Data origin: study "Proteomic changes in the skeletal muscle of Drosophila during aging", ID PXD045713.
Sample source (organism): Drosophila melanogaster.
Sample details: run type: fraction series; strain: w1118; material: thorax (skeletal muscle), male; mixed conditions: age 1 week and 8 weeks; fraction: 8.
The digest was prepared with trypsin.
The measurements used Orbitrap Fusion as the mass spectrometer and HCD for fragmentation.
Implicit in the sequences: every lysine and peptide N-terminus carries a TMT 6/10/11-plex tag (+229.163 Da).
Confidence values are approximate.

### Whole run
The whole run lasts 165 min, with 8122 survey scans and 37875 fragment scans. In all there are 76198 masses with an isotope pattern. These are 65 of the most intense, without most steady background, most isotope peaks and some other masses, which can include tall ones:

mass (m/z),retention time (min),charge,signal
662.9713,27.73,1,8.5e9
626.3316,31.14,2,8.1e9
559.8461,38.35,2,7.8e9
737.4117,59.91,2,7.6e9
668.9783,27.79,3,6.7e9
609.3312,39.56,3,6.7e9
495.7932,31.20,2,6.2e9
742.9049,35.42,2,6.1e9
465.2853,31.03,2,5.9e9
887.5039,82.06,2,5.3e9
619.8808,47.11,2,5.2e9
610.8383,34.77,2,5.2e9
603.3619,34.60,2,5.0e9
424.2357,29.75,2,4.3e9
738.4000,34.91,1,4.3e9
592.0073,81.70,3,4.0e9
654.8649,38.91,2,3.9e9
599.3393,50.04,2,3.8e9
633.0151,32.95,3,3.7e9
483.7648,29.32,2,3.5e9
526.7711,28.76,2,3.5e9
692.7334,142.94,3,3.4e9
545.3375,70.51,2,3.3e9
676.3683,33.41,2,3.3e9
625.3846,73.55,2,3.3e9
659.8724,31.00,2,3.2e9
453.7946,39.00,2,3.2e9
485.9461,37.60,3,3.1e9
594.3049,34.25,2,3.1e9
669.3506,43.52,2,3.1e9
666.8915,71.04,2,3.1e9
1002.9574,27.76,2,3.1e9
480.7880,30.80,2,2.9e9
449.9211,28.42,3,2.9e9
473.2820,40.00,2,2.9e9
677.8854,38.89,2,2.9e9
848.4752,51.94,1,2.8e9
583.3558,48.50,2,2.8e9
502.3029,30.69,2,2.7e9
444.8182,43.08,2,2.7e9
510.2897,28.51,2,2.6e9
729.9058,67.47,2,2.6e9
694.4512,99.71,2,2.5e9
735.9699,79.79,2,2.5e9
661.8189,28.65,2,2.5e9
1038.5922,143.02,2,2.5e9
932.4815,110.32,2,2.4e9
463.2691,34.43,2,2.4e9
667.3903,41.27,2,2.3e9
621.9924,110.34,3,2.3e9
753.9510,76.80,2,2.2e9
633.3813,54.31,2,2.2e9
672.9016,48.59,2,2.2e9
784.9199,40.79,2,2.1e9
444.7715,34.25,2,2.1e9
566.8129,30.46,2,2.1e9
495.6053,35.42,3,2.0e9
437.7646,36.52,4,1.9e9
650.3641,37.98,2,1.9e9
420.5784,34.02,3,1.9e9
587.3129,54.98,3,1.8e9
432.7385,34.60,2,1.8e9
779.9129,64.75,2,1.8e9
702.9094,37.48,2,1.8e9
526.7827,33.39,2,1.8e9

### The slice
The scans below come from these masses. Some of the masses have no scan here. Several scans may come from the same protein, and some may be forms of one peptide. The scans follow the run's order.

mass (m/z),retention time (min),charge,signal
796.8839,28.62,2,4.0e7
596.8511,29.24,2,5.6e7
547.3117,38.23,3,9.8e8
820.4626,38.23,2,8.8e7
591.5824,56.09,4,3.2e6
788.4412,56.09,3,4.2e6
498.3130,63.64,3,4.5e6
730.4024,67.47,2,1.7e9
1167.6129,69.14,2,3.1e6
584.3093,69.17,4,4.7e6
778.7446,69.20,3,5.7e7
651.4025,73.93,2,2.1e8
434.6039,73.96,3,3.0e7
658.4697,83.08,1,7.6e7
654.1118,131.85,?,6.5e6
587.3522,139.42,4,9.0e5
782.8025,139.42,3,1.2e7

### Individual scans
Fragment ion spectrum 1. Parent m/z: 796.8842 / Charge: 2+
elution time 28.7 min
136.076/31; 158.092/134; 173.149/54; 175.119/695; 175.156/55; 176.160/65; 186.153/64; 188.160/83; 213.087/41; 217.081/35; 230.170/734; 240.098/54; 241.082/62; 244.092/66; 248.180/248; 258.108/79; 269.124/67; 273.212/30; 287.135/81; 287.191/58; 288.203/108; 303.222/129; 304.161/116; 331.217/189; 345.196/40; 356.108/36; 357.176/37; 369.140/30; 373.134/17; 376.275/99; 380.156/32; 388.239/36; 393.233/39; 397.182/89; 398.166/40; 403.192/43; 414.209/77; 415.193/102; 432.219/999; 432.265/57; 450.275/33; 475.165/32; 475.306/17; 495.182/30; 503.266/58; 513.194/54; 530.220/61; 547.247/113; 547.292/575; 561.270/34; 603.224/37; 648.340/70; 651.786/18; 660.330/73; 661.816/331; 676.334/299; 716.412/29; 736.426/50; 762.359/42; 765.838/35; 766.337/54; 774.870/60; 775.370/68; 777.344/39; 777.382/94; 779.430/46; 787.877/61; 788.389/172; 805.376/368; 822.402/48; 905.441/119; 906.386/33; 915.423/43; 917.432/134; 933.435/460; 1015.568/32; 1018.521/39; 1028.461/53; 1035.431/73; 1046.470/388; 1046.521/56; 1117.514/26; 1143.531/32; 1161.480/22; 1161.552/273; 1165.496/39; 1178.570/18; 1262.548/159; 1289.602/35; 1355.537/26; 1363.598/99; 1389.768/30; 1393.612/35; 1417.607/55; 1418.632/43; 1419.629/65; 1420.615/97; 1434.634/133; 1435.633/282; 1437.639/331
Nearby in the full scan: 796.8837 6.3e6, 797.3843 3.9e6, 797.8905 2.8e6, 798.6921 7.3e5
Marked peaks: 175.119 y1+, 304.161 y2+, 432.219 y3+, 547.247 y4+, 660.330 y5+, 788.389 y6+, 917.432 y7+, 1046.470 y8+, 1262.548 y10+, 331.217 b1+, 432.265 b2+, 547.292 b3+, 676.334 b4+, 805.376 b5+, 933.435 b6+, 1046.521 b7+, 1161.552 b8+, 1289.602 b9+, 158.092 y1-NH3+, 287.135 y2-NH3+, 414.209 y3-H2O+, 415.193 y3-NH3+, 530.220 y4-NH3+, 1028.461 y8-H2O+, 915.423 b6-H2O+, 1143.531 b8-H2O+, 303.222 a1+, 648.340 a4+, 777.382 a5+, 905.441 a6+, 1018.521 a7+, 787.877 prec-H2O++, 217.081 internal-TD, 240.098 internal-EQ-H2O, 244.092 internal-DQ, 258.108 internal-EQ, 357.176 internal-QID, 373.134 internal-DQE, 475.165 internal-TDEE, 230.170 tag ion
Top hit: TTDEEQIDQER - firm, 99%
From: Mitoferrin (mfrn, Q9VAY3)

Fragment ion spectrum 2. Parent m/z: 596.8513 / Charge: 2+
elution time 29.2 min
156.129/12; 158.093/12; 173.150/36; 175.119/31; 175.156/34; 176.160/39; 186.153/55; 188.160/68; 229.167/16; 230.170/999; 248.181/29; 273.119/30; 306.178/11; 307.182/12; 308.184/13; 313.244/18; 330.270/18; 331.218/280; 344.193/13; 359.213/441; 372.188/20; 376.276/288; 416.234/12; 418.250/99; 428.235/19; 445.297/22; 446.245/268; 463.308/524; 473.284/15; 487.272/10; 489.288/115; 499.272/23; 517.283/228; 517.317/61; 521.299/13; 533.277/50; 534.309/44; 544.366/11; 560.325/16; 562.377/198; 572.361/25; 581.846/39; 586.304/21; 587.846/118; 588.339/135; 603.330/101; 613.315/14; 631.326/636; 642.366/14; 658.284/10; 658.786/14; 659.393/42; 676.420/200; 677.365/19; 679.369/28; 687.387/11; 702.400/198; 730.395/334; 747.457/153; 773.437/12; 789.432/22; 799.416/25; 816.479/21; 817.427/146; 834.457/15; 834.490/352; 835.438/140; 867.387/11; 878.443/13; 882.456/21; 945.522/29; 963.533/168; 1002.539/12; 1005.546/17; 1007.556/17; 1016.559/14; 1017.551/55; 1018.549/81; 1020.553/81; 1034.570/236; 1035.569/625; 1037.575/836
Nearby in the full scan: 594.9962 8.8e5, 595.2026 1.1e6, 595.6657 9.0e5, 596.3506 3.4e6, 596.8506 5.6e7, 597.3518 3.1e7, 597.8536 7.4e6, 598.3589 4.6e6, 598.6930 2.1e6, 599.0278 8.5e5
Marked peaks: 376.276 y1+, 463.308 y2+, 562.377 y3+, 676.420 y4+, 747.457 y5+, 834.490 y6+, 359.213 b1+, 446.245 b2+, 517.283 b3+, 631.326 b4+, 730.395 b5+, 817.427 b6+, 445.297 y2-H2O+, 544.366 y3-H2O+, 659.393 y4-NH3+, 816.479 y6-H2O+, 428.235 b2-H2O+, 499.272 b3-H2O+, 613.315 b4-H2O+, 799.416 b6-H2O+, 331.218 a1+, 418.250 a2+, 489.288 a3+, 603.330 a4+, 702.400 a5+, 789.432 a6+, 587.846 prec-H2O++, 588.339 prec-NH3++, 273.119 internal-SAN, 372.188 internal-SANV, 230.170 tag ion
Top hit: ESANVSK - firm, 99%
From: Uncharacterized protein, isoform E (Dmel\CG1674, Q9V4C1)

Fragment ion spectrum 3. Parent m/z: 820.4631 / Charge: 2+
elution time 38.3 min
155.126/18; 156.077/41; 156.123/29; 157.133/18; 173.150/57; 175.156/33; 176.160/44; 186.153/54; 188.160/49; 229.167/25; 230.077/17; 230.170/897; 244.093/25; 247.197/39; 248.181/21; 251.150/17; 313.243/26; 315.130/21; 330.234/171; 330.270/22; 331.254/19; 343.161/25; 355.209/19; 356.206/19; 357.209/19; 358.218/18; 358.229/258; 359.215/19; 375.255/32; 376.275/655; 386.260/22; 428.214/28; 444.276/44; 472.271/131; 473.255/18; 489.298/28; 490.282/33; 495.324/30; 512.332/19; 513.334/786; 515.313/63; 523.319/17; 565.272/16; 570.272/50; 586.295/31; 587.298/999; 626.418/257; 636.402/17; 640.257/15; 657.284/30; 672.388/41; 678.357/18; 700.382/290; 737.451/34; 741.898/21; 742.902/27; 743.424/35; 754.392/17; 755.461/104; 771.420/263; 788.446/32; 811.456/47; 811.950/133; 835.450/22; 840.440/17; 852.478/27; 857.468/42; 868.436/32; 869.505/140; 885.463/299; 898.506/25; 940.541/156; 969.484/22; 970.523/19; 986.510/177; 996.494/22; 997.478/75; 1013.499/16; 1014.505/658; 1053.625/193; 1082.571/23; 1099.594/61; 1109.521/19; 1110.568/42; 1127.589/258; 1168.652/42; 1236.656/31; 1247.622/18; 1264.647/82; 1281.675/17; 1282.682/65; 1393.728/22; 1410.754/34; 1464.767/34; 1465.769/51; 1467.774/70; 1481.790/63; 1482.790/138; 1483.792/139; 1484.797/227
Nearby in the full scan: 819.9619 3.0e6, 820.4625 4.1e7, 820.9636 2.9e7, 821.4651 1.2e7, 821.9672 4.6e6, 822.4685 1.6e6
Marked peaks: 376.275 y1+, 513.334 y2+, 626.418 y3+, 755.461 y4+, 869.505 y5+, 940.541 y6+, 1053.625 y7+, 1168.652 y8+, 358.229 b1+, 472.271 b2+, 587.298 b3+, 700.382 b4+, 771.420 b5+, 885.463 b6+, 1014.505 b7+, 1127.589 b8+, 1264.647 b9+, 495.324 y2-H2O+, 737.451 y4-H2O+, 852.478 y5-NH3+, 570.272 b3-NH3+, 754.392 b5-NH3+, 868.436 b6-NH3+, 996.494 b7-H2O+, 997.478 b7-NH3+, 1110.568 b8-NH3+, 1247.622 b9-NH3+, 330.234 a1+, 444.276 a2+, 672.388 a4+, 743.424 a5+, 857.468 a6+, 986.510 a7+, 1099.594 a8+, 1236.656 a9+, 811.456 prec-H2O++, 811.950 prec-NH3++, 230.077 internal-ND, 244.093 internal-NE, 251.150 internal-IH, 315.130 internal-ANE, 343.161 internal-NDL, 428.214 internal-LANE, 230.170 tag ion
Top hit: QNDLANEIHK - firm, 99%
From: Uncharacterized protein, isoform E (Dmel\CG1674, Q9V4C1)

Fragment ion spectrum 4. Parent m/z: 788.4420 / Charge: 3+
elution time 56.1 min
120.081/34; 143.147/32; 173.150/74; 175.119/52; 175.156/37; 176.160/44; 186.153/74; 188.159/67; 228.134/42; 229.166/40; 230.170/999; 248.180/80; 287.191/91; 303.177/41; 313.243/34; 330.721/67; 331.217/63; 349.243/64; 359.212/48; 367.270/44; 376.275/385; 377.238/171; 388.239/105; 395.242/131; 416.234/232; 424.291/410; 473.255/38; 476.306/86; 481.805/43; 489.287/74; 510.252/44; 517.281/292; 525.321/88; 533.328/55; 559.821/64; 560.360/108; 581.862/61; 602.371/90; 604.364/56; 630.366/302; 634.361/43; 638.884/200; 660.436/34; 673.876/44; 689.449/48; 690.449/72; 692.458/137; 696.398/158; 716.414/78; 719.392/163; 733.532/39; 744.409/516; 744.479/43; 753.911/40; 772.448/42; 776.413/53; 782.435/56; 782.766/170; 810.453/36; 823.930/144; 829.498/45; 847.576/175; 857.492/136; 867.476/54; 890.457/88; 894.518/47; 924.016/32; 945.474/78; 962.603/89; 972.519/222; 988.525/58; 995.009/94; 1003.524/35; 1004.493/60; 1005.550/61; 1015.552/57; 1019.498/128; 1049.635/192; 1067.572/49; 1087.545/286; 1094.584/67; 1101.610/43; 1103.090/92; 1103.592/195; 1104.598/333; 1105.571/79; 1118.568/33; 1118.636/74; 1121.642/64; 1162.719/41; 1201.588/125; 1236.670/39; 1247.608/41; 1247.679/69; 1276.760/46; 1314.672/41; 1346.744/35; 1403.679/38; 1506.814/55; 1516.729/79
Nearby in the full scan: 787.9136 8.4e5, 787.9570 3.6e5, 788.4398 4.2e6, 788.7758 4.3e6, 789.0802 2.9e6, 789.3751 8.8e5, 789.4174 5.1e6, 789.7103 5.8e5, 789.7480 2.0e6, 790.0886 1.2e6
Marked peaks: 376.275 y1+, 733.532 y2+, 367.270 y2++, 847.576 y3+, 424.291 y3++, 962.603 y4+, 481.805 y4++, 1049.635 y5+, 525.321 y5++, 1162.719 y6+, 581.862 y6++, 1276.760 y7+, 638.884 y7++, 696.398 y8++, 1506.814 y9+, 753.911 y9++, 810.453 y10++, 867.476 y11++, 924.016 y12++, 287.191 b1+, 416.234 b2+, 517.281 b3+, 630.366 b4+, 744.409 b5+, 857.492 b6+, 972.519 b7+, 1087.545 b8+, 1201.588 b9+, 1314.672 b10+, 1516.729 b12+, 388.239 a2+, 489.287 a3+, 602.371 a4+, 716.414 a5+, 829.498 a6+, 782.435 prec-H2O+++, 782.766 prec-NH3+++, 228.134 internal-LN, 230.170 tag ion
Top hit: GETLNIDDNLSDNKK - firm, 99%
From: Ubiquitin carboxyl-terminal hydrolase Usp2 (Usp2, Q8IQ27)
Probably co-isolated: FVGADGNEVELTDEQRK, charge 3, m/z 789.08; its peaks: 476.306 b2+, 533.328 b3+, 604.364 b4+, 660.436 y3+, 719.392 b5+, 776.413 b6+, 890.457 b7+, 1005.550 y6+, 1019.498 b8+, 1118.568 b9+, 1118.636 y7+, 1247.608 b10+, 1247.679 y8+, 1346.744 y9+

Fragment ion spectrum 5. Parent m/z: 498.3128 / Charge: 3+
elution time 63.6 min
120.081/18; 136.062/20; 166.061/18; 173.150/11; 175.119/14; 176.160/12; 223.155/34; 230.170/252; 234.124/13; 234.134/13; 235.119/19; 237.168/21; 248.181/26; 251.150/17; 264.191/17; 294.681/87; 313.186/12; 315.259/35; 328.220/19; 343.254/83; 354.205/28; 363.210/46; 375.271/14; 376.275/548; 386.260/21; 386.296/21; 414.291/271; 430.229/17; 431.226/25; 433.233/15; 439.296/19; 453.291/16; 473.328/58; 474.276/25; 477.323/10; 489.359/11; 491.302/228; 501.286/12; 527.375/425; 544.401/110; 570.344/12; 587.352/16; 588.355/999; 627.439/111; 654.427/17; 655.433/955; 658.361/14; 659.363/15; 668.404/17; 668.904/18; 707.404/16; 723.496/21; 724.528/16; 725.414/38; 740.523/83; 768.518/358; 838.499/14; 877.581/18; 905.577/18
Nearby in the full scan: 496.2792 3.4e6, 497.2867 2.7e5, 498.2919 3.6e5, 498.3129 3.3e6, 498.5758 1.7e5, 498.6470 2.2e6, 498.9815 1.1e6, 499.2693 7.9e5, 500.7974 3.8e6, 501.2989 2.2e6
Marked peaks: 376.275 y1+, 491.302 y2+, 588.355 y3+, 294.681 y3++, 725.414 y4+, 363.210 y4++, 838.499 y5+, 343.254 b1+, 414.291 b2+, 527.375 b3+, 655.433 b4+, 768.518 b5+, 905.577 b6+, 453.291 b6++, 474.276 y2-NH3+, 570.344 y3-H2O+, 707.404 y4-H2O+, 354.205 y4-H2O++, 315.259 a1+, 386.296 a2+, 627.439 a4+, 740.523 a5+, 877.581 a6+, 223.155 internal-LH-CO, 235.119 internal-HP, 251.150 internal-LH, 313.186 internal-ALQ, 230.170 tag ion
Top hit: LALQLHPDK - firm, 99%
From: RH07106p (Dmel\CG3061, Q9VFP0)

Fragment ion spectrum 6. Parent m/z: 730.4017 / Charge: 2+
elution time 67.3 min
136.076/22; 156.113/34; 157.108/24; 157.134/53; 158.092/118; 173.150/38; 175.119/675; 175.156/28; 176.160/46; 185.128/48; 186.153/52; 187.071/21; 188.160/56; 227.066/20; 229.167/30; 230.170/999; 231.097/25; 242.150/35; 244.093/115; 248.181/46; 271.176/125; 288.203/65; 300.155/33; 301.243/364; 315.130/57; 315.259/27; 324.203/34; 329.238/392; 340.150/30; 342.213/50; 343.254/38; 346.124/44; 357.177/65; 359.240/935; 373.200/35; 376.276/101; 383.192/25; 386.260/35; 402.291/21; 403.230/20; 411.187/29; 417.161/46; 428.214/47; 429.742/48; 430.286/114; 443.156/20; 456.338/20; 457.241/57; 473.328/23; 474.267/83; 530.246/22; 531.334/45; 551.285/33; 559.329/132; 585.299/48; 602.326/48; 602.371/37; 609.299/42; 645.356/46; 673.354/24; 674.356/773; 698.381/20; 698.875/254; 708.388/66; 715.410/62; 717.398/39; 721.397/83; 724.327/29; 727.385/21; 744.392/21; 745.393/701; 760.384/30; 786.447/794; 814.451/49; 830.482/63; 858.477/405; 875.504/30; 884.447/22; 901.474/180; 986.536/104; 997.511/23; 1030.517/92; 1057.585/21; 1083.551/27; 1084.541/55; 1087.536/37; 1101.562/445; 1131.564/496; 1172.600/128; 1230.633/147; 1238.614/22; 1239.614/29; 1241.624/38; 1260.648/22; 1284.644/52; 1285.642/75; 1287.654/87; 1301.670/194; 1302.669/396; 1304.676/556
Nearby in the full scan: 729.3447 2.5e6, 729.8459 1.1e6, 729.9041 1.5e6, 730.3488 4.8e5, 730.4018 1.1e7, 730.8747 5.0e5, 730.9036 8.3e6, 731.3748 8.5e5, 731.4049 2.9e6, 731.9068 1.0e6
Marked peaks: 175.119 y1+, 288.203 y2+, 359.240 y3+, 474.267 y4+, 602.326 y5+, 715.410 y6+, 786.447 y7+, 901.474 y8+, 1030.517 y9+, 1131.564 y10+, 329.238 b1+, 430.286 b2+, 559.329 b3+, 674.356 b4+, 745.393 b5+, 858.477 b6+, 986.536 b7+, 1101.562 b8+, 1172.600 b9+, 157.108 y1-H2O+, 158.092 y1-NH3+, 271.176 y2-NH3+, 342.213 y3-NH3+, 457.241 y4-NH3+, 585.299 y5-NH3+, 698.381 y6-NH3+, 884.447 y8-NH3+, 727.385 b5-H2O+, 1083.551 b8-H2O+, 1084.541 b8-NH3+, 301.243 a1+, 402.291 a2+, 531.334 a3+, 717.398 a5+, 830.482 a6+, 721.397 prec-H2O++, 157.134 internal-AL-CO, 185.128 internal-AL, 187.071 internal-DA, 231.097 internal-TE, 242.150 internal-LQ, 244.093 internal-QD, 300.155 internal-DAL, 315.130 internal-QDA, 346.124 internal-TED, 357.177 internal-LQD, 417.161 internal-TEDA, 428.214 internal-DALQ, 230.170 tag ion
Top hit: VTEDALQDALR - firm, 99%
From: Glutamyl-tRNA(Gln) amidotransferase subunit A, mitochondrial (GatA, Q9VE09)
Probably co-isolated: LLQDDLEVER, charge 2, m/z 729.91; its peaks: 403.230 y3+, 456.338 b2+, 645.356 y5+, 760.384 y6+, 814.451 b5+

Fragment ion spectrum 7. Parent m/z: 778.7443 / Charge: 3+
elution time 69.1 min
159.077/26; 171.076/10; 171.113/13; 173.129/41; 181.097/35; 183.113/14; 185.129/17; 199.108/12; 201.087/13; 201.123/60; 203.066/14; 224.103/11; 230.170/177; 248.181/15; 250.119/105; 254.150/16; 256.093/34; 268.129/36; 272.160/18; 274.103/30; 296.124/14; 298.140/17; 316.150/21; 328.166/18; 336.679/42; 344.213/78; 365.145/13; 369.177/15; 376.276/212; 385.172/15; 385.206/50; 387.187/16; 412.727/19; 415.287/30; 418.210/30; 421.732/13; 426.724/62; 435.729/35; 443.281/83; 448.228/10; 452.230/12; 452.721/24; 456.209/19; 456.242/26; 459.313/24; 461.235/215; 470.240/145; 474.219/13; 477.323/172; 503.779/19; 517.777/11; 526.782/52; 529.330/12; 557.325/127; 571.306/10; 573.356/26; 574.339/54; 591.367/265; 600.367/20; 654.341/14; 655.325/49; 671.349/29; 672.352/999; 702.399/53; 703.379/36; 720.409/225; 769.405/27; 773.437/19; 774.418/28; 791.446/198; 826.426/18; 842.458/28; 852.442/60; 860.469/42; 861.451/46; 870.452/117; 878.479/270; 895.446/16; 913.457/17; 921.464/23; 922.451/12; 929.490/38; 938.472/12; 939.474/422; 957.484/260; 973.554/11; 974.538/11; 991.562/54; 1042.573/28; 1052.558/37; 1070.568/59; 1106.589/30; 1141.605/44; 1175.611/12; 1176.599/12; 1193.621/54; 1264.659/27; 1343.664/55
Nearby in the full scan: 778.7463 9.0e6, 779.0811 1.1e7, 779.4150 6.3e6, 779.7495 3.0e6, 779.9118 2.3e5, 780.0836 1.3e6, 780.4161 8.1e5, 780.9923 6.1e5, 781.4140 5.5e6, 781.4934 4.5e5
Marked peaks: 376.276 y1+, 477.323 y2+, 591.367 y3+, 720.409 y4+, 791.446 y5+, 878.479 y6+, 991.562 y7+, 1106.589 y8+, 1193.621 y9+, 1264.659 y10+, 344.213 b1+, 443.281 b2+, 557.325 b3+, 672.352 b4+, 769.405 b5+, 870.452 b6+, 957.484 b7+, 1070.568 b8+, 1141.605 b9+, 1343.664 b11+, 459.313 y2-H2O+, 573.356 y3-H2O+, 574.339 y3-NH3+, 702.399 y4-H2O+, 703.379 y4-NH3+, 773.437 y5-H2O+, 774.418 y5-NH3+, 860.469 y6-H2O+, 861.451 y6-NH3+, 973.554 y7-H2O+, 974.538 y7-NH3+, 1175.611 y9-H2O+, 1176.599 y9-NH3+, 654.341 b4-H2O+, 655.325 b4-NH3+, 852.442 b6-H2O+, 939.474 b7-H2O+, 1052.558 b8-H2O+, 415.287 a2+, 529.330 a3+, 842.458 a6+, 929.490 a7+, 1042.573 a8+, 159.077 internal-AS, 171.113 internal-PT-CO, 173.129 internal-SI-CO, 181.097 internal-PT-H2O, 183.113 internal-SI-H2O, 185.129 internal-IA, 199.108 internal-PT, 201.087 internal-AE, 201.123 internal-SI, 203.066 internal-SD, 254.150 internal-SIA-H2O, 256.093 internal-ASD-H2O, 272.160 internal-SIA, 274.103 internal-ASD, 298.140 internal-SDL-H2O, 316.150 internal-SDL, 387.187 internal-IASD, 230.170 tag ion
Top hit: NVNDPTSIASDLSAENTK - firm, 99%
From: Uncharacterized protein, isoform E (Dmel\CG1674, Q9V4C1)

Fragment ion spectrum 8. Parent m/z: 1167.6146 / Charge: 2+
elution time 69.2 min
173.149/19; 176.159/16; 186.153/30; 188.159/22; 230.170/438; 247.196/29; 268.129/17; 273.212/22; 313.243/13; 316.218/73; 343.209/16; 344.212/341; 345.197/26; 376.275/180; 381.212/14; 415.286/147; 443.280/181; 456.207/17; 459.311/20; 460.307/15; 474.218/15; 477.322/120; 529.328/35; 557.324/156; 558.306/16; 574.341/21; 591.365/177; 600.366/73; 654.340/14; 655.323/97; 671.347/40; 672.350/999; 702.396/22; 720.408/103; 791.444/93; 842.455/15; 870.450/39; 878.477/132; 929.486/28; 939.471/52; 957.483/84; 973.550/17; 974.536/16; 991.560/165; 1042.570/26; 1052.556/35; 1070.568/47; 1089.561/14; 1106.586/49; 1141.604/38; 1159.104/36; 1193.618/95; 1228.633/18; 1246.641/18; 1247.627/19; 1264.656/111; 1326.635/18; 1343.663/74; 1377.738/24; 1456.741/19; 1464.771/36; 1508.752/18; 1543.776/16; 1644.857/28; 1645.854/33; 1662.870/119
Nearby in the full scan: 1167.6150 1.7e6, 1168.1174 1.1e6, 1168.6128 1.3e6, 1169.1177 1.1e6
The same neutral mass as scan 7, at another charge and at about the same time. Recurring here: that scan's y3+, y4+, y5+, y6+, y7+, y8+, y9+ and y10+.
Marked peaks: 376.275 y1+, 477.322 y2+, 591.365 y3+, 720.408 y4+, 791.444 y5+, 878.477 y6+, 991.560 y7+, 1106.586 y8+, 1193.618 y9+, 1264.656 y10+, 1377.738 y11+, 1464.771 y12+, 1662.870 y14+, 344.212 b1+, 443.280 b2+, 557.324 b3+, 672.350 b4+, 870.450 b6+, 957.483 b7+, 1070.568 b8+, 1141.604 b9+, 1228.633 b10+, 1343.663 b11+, 1456.741 b12+, 1543.776 b13+, 459.311 y2-H2O+, 574.341 y3-NH3+, 702.396 y4-H2O+, 973.550 y7-H2O+, 974.536 y7-NH3+, 1089.561 y8-NH3+, 1246.641 y10-H2O+, 1247.627 y10-NH3+, 1644.857 y14-H2O+, 1645.854 y14-NH3+, 654.340 b4-H2O+, 655.323 b4-NH3+, 939.471 b7-H2O+, 1052.556 b8-H2O+, 1326.635 b11-NH3+, 316.218 a1+, 415.286 a2+, 529.328 a3+, 842.455 a6+, 929.486 a7+, 1042.570 a8+, 1159.104 prec-NH3++, 230.170 tag ion
Top hit: NVNDPTSIASDLSAENTK - firm, 99%
From: Uncharacterized protein, isoform E (Dmel\CG1674, Q9V4C1)

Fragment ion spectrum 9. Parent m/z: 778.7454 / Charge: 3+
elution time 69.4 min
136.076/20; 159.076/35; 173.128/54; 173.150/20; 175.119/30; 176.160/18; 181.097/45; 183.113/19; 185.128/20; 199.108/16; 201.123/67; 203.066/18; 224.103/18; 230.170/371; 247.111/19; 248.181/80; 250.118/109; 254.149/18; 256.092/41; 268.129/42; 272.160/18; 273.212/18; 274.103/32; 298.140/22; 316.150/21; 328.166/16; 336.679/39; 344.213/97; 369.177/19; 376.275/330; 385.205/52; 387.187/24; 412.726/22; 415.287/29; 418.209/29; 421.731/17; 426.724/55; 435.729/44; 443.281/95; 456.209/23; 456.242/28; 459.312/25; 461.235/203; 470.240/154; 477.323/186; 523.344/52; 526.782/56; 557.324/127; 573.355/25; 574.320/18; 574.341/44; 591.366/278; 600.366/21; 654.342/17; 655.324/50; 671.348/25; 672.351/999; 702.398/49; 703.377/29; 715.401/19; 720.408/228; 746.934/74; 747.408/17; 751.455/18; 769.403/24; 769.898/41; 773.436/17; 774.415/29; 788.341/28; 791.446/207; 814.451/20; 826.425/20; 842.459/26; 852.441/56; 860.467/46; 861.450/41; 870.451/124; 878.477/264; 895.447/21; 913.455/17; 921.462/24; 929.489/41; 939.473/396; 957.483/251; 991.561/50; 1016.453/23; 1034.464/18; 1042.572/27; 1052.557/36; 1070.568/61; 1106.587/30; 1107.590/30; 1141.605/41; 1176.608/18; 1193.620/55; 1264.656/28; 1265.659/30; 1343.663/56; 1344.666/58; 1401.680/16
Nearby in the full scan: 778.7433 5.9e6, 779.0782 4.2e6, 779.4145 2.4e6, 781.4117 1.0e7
The same neutral mass as scan 8, in a different charge state and at about the same time. Shared peaks include scan 8's y3+, y4+, y5+, y6+, y7+, y8+, y9+ and y10+.
Marked peaks: 376.275 y1+, 477.323 y2+, 591.366 y3+, 720.408 y4+, 791.446 y5+, 878.477 y6+, 991.561 y7+, 1106.587 y8+, 1193.620 y9+, 1264.656 y10+, 344.213 b1+, 443.281 b2+, 557.324 b3+, 672.351 b4+, 769.403 b5+, 870.451 b6+, 957.483 b7+, 1070.568 b8+, 1141.605 b9+, 1343.663 b11+, 459.312 y2-H2O+, 573.355 y3-H2O+, 574.341 y3-NH3+, 702.398 y4-H2O+, 703.377 y4-NH3+, 773.436 y5-H2O+, 774.415 y5-NH3+, 860.467 y6-H2O+, 861.450 y6-NH3+, 654.342 b4-H2O+, 655.324 b4-NH3+, 852.441 b6-H2O+, 939.473 b7-H2O+, 1052.557 b8-H2O+, 415.287 a2+, 842.459 a6+, 929.489 a7+, 1042.572 a8+, 159.076 internal-AS, 173.128 internal-SI-CO, 181.097 internal-PT-H2O, 183.113 internal-SI-H2O, 185.128 internal-IA, 199.108 internal-PT, 201.123 internal-SI, 203.066 internal-SD, 254.149 internal-SIA-H2O, 256.092 internal-ASD-H2O, 272.160 internal-SIA, 274.103 internal-ASD, 298.140 internal-SDL-H2O, 316.150 internal-SDL, 387.187 internal-IASD, 230.170 tag ion, 1107.590 y8+ isotope, 1265.659 y10+ isotope, 1344.666 b11+ isotope
Top hit: NVNDPTSIASDLSAENTK - firm, 99%
From: Uncharacterized protein, isoform E (Dmel\CG1674, Q9V4C1)

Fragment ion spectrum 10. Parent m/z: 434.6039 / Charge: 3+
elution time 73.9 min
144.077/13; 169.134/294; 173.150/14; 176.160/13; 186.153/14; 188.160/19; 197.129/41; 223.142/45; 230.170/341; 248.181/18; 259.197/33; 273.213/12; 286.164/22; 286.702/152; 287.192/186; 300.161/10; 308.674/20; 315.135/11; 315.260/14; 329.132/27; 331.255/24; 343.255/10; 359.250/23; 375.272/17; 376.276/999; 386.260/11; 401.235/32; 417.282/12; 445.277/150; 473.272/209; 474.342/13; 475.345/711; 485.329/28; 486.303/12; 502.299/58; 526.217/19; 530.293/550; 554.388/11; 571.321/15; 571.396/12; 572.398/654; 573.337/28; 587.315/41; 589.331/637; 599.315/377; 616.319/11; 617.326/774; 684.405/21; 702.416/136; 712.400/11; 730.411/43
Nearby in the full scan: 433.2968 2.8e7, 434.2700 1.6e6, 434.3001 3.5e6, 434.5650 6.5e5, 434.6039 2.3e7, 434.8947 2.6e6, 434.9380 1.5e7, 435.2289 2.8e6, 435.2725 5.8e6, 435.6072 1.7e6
Marked peaks: 376.276 y1+, 475.345 y2+, 572.398 y3+, 286.702 y3++, 287.192 b1+, 473.272 b2+, 530.293 b3+, 617.326 b4+, 730.411 b5+, 359.250 y1-NH3+, 554.388 y3-H2O+, 599.315 b4-H2O+, 712.400 b5-H2O+, 259.197 a1+, 445.277 a2+, 502.299 a3+, 589.331 a4+, 702.416 a5+, 169.134 internal-PV-CO, 197.129 internal-PV, 230.170 tag ion
Top hit: GWGSIPVK - firm, 99%
From: Uncharacterized protein, isoform E (Dmel\CG1674, Q9V4C1)

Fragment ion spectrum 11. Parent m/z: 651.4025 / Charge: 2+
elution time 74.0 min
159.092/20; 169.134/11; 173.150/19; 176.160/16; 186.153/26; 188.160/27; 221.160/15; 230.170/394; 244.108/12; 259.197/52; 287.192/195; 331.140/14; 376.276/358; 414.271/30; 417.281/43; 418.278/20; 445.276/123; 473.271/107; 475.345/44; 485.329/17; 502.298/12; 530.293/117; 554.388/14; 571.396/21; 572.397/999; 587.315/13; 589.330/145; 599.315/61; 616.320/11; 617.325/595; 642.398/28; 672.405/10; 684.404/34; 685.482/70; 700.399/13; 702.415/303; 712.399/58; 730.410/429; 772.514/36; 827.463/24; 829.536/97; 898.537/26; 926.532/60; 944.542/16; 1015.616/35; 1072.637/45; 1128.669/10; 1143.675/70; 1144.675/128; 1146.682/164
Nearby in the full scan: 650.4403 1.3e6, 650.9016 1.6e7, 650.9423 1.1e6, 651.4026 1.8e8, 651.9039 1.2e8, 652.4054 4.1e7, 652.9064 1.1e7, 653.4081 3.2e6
Same neutral mass as scan 10, in a different charge state and at about the same time. Recurring here: scan 10's b1+, b2+, b3+, b4+, b5+, y1+, y2+ and y3+.
Marked peaks: 376.276 y1+, 475.345 y2+, 572.397 y3+, 685.482 y4+, 772.514 y5+, 829.536 y6+, 1015.616 y7+, 287.192 b1+, 473.271 b2+, 530.293 b3+, 617.325 b4+, 730.410 b5+, 827.463 b6+, 926.532 b7+, 554.388 y3-H2O+, 599.315 b4-H2O+, 712.399 b5-H2O+, 259.197 a1+, 445.276 a2+, 502.298 a3+, 589.330 a4+, 702.415 a5+, 898.537 a7+, 642.398 prec-H2O++, 244.108 internal-WG, 331.140 internal-WGS, 159.092 W immonium, 230.170 tag ion
Top hit: GWGSIPVK - firm, 99%
From: Uncharacterized protein, isoform E (Dmel\CG1674, Q9V4C1)

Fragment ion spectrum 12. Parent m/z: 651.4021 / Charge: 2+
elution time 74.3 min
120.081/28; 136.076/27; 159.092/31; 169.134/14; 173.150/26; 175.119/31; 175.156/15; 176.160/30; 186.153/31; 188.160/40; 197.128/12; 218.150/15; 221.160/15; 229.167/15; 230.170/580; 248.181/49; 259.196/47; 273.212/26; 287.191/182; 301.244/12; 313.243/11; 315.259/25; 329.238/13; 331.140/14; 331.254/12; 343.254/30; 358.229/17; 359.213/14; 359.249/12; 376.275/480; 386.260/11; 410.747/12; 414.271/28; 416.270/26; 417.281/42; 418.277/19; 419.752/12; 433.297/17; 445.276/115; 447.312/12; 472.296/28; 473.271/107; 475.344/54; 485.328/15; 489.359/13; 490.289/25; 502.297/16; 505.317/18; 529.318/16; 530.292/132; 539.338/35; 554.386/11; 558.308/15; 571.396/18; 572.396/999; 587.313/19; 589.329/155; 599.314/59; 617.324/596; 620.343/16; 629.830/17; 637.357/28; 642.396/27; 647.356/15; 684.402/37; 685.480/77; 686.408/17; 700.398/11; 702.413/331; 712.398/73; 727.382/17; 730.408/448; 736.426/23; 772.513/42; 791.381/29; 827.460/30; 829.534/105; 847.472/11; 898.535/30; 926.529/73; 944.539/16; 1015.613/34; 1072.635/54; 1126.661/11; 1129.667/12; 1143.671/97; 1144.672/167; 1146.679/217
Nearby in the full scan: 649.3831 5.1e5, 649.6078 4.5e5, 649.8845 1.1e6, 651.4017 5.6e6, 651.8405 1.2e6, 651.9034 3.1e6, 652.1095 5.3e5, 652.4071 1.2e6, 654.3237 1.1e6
The same neutral mass as scan 10, in a different charge state and at about the same time. Shared peaks include that scan's b1+, b2+, b3+, b4+, b5+, y1+, y2+ and y3+.
Marked peaks: 376.275 y1+, 475.344 y2+, 572.396 y3+, 685.480 y4+, 772.513 y5+, 829.534 y6+, 1015.613 y7+, 287.191 b1+, 473.271 b2+, 530.292 b3+, 617.324 b4+, 730.408 b5+, 827.460 b6+, 926.529 b7+, 359.249 y1-NH3+, 554.386 y3-H2O+, 599.314 b4-H2O+, 712.398 b5-H2O+, 259.196 a1+, 445.276 a2+, 502.297 a3+, 589.329 a4+, 702.413 a5+, 898.535 a7+, 642.396 prec-H2O++, 169.134 internal-PV-CO, 197.128 internal-PV, 331.140 internal-WGS, 159.092 W immonium, 230.170 tag ion
Top hit: GWGSIPVK - firm, 99%
From: Uncharacterized protein, isoform E (Dmel\CG1674, Q9V4C1)

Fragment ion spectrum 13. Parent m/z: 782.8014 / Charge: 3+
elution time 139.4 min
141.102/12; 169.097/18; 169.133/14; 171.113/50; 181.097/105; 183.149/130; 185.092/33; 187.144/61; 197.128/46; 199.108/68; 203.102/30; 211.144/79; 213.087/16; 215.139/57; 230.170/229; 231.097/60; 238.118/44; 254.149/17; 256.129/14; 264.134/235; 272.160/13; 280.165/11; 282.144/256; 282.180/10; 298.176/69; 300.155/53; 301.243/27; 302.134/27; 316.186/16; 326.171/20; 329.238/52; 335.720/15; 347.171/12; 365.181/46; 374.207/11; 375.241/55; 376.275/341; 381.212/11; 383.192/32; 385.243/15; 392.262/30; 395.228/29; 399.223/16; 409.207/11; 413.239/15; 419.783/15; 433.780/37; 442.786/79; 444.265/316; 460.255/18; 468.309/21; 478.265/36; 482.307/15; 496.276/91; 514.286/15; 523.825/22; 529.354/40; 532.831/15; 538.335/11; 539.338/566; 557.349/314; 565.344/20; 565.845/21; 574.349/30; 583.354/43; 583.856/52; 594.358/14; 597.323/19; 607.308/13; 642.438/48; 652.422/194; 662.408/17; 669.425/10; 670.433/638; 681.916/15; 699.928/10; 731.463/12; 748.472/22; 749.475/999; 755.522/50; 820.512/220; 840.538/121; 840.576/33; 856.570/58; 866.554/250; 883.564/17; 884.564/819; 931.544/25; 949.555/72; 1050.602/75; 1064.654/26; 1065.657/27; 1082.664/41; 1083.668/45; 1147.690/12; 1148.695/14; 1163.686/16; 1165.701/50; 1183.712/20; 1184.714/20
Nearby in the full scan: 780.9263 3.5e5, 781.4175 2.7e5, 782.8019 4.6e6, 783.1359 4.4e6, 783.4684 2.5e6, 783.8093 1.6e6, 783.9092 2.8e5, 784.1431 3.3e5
Marked peaks: 376.275 y1+, 539.338 y2+, 652.422 y3+, 749.475 y4+, 375.241 y4++, 820.512 y5+, 949.555 y6+, 1050.602 y7+, 1163.686 y8+, 329.238 b1+, 444.265 b2+, 557.349 b3+, 670.433 b4+, 884.564 b6+, 1082.664 b8+, 1183.712 b9+, 731.463 y4-H2O+, 931.544 y6-H2O+, 866.554 b6-H2O+, 1064.654 b8-H2O+, 1165.701 b9-H2O+, 301.243 a1+, 529.354 a3+, 642.438 a4+, 856.570 a6+, 141.102 internal-AP-CO, 169.097 internal-AP, 171.113 internal-TP-CO, 181.097 internal-TP-H2O, 183.149 internal-PL-CO, 185.092 internal-TT-H2O, 187.144 internal-LT-CO, 197.128 internal-LT-H2O, 199.108 internal-TP, 203.102 internal-TT, 211.144 internal-PL, 213.087 internal-TE-H2O, 215.139 internal-LT, 231.097 internal-TE, 282.144 internal-TPT-H2O, 282.180 internal-APL, 298.176 internal-TTL-H2O, 300.155 internal-TPT, 302.134 internal-TEA, 316.186 internal-TTL, 374.207 internal-PLY, 413.239 internal-LTPT, 514.286 internal-PTTLT, 230.170 tag ion, 1065.657 b8-H2O+ isotope, 1083.668 b8+ isotope, 1184.714 b9+ isotope
Top hit: VDILLTPTTLTEAPLYK - firm, 99%
From: Glutamyl-tRNA(Gln) amidotransferase subunit A, mitochondrial (GatA, Q9VE09)

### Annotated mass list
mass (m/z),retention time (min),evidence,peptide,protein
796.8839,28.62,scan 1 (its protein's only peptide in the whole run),TTDEEQIDQER,mfrn (rests on one peptide)
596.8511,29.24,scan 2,ESANVSK,"Uncharacterized protein, isoform E (Q9V4C1)"
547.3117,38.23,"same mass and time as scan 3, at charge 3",QNDLANEIHK,"Uncharacterized protein, isoform E (Q9V4C1)"
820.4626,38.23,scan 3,QNDLANEIHK,"Uncharacterized protein, isoform E (Q9V4C1)"
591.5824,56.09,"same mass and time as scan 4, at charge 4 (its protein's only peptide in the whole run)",GETLNIDDNLSDNKK,Usp2 (rests on one peptide)
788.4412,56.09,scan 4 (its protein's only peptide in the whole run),GETLNIDDNLSDNKK,Usp2 (rests on one peptide)
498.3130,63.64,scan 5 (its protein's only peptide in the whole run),LALQLHPDK,RH07106p (Q9VFP0) (rests on one peptide)
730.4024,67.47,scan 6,VTEDALQDALR,GatA
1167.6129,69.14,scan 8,NVNDPTSIASDLSAENTK,"Uncharacterized protein, isoform E (Q9V4C1)"
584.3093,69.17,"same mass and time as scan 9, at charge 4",NVNDPTSIASDLSAENTK,"Uncharacterized protein, isoform E (Q9V4C1)"
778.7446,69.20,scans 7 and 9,NVNDPTSIASDLSAENTK,"Uncharacterized protein, isoform E (Q9V4C1)"
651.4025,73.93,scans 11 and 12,GWGSIPVK,"Uncharacterized protein, isoform E (Q9V4C1)"
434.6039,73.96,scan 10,GWGSIPVK,"Uncharacterized protein, isoform E (Q9V4C1)"
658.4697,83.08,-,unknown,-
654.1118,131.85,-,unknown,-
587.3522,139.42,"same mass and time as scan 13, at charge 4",VDILLTPTTLTEAPLYK,GatA
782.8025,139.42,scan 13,VDILLTPTTLTEAPLYK,GatA

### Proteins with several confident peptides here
- Scans 2, 3, 7, 8, 9, 10, 11 and 12: 4 peptides of Uncharacterized protein, isoform E (Dmel\CG1674, Q9V4C1). These scans cover residues 199-216, 290-299, 350-356 and 858-865 of its 884 residues.
- Scans 6 and 13: 2 peptides of Glutamyl-tRNA(Gln) amidotransferase subunit A, mitochondrial (GatA, Q9VE09). These scans cover residues 26-36 and 410-426 of its 508 residues.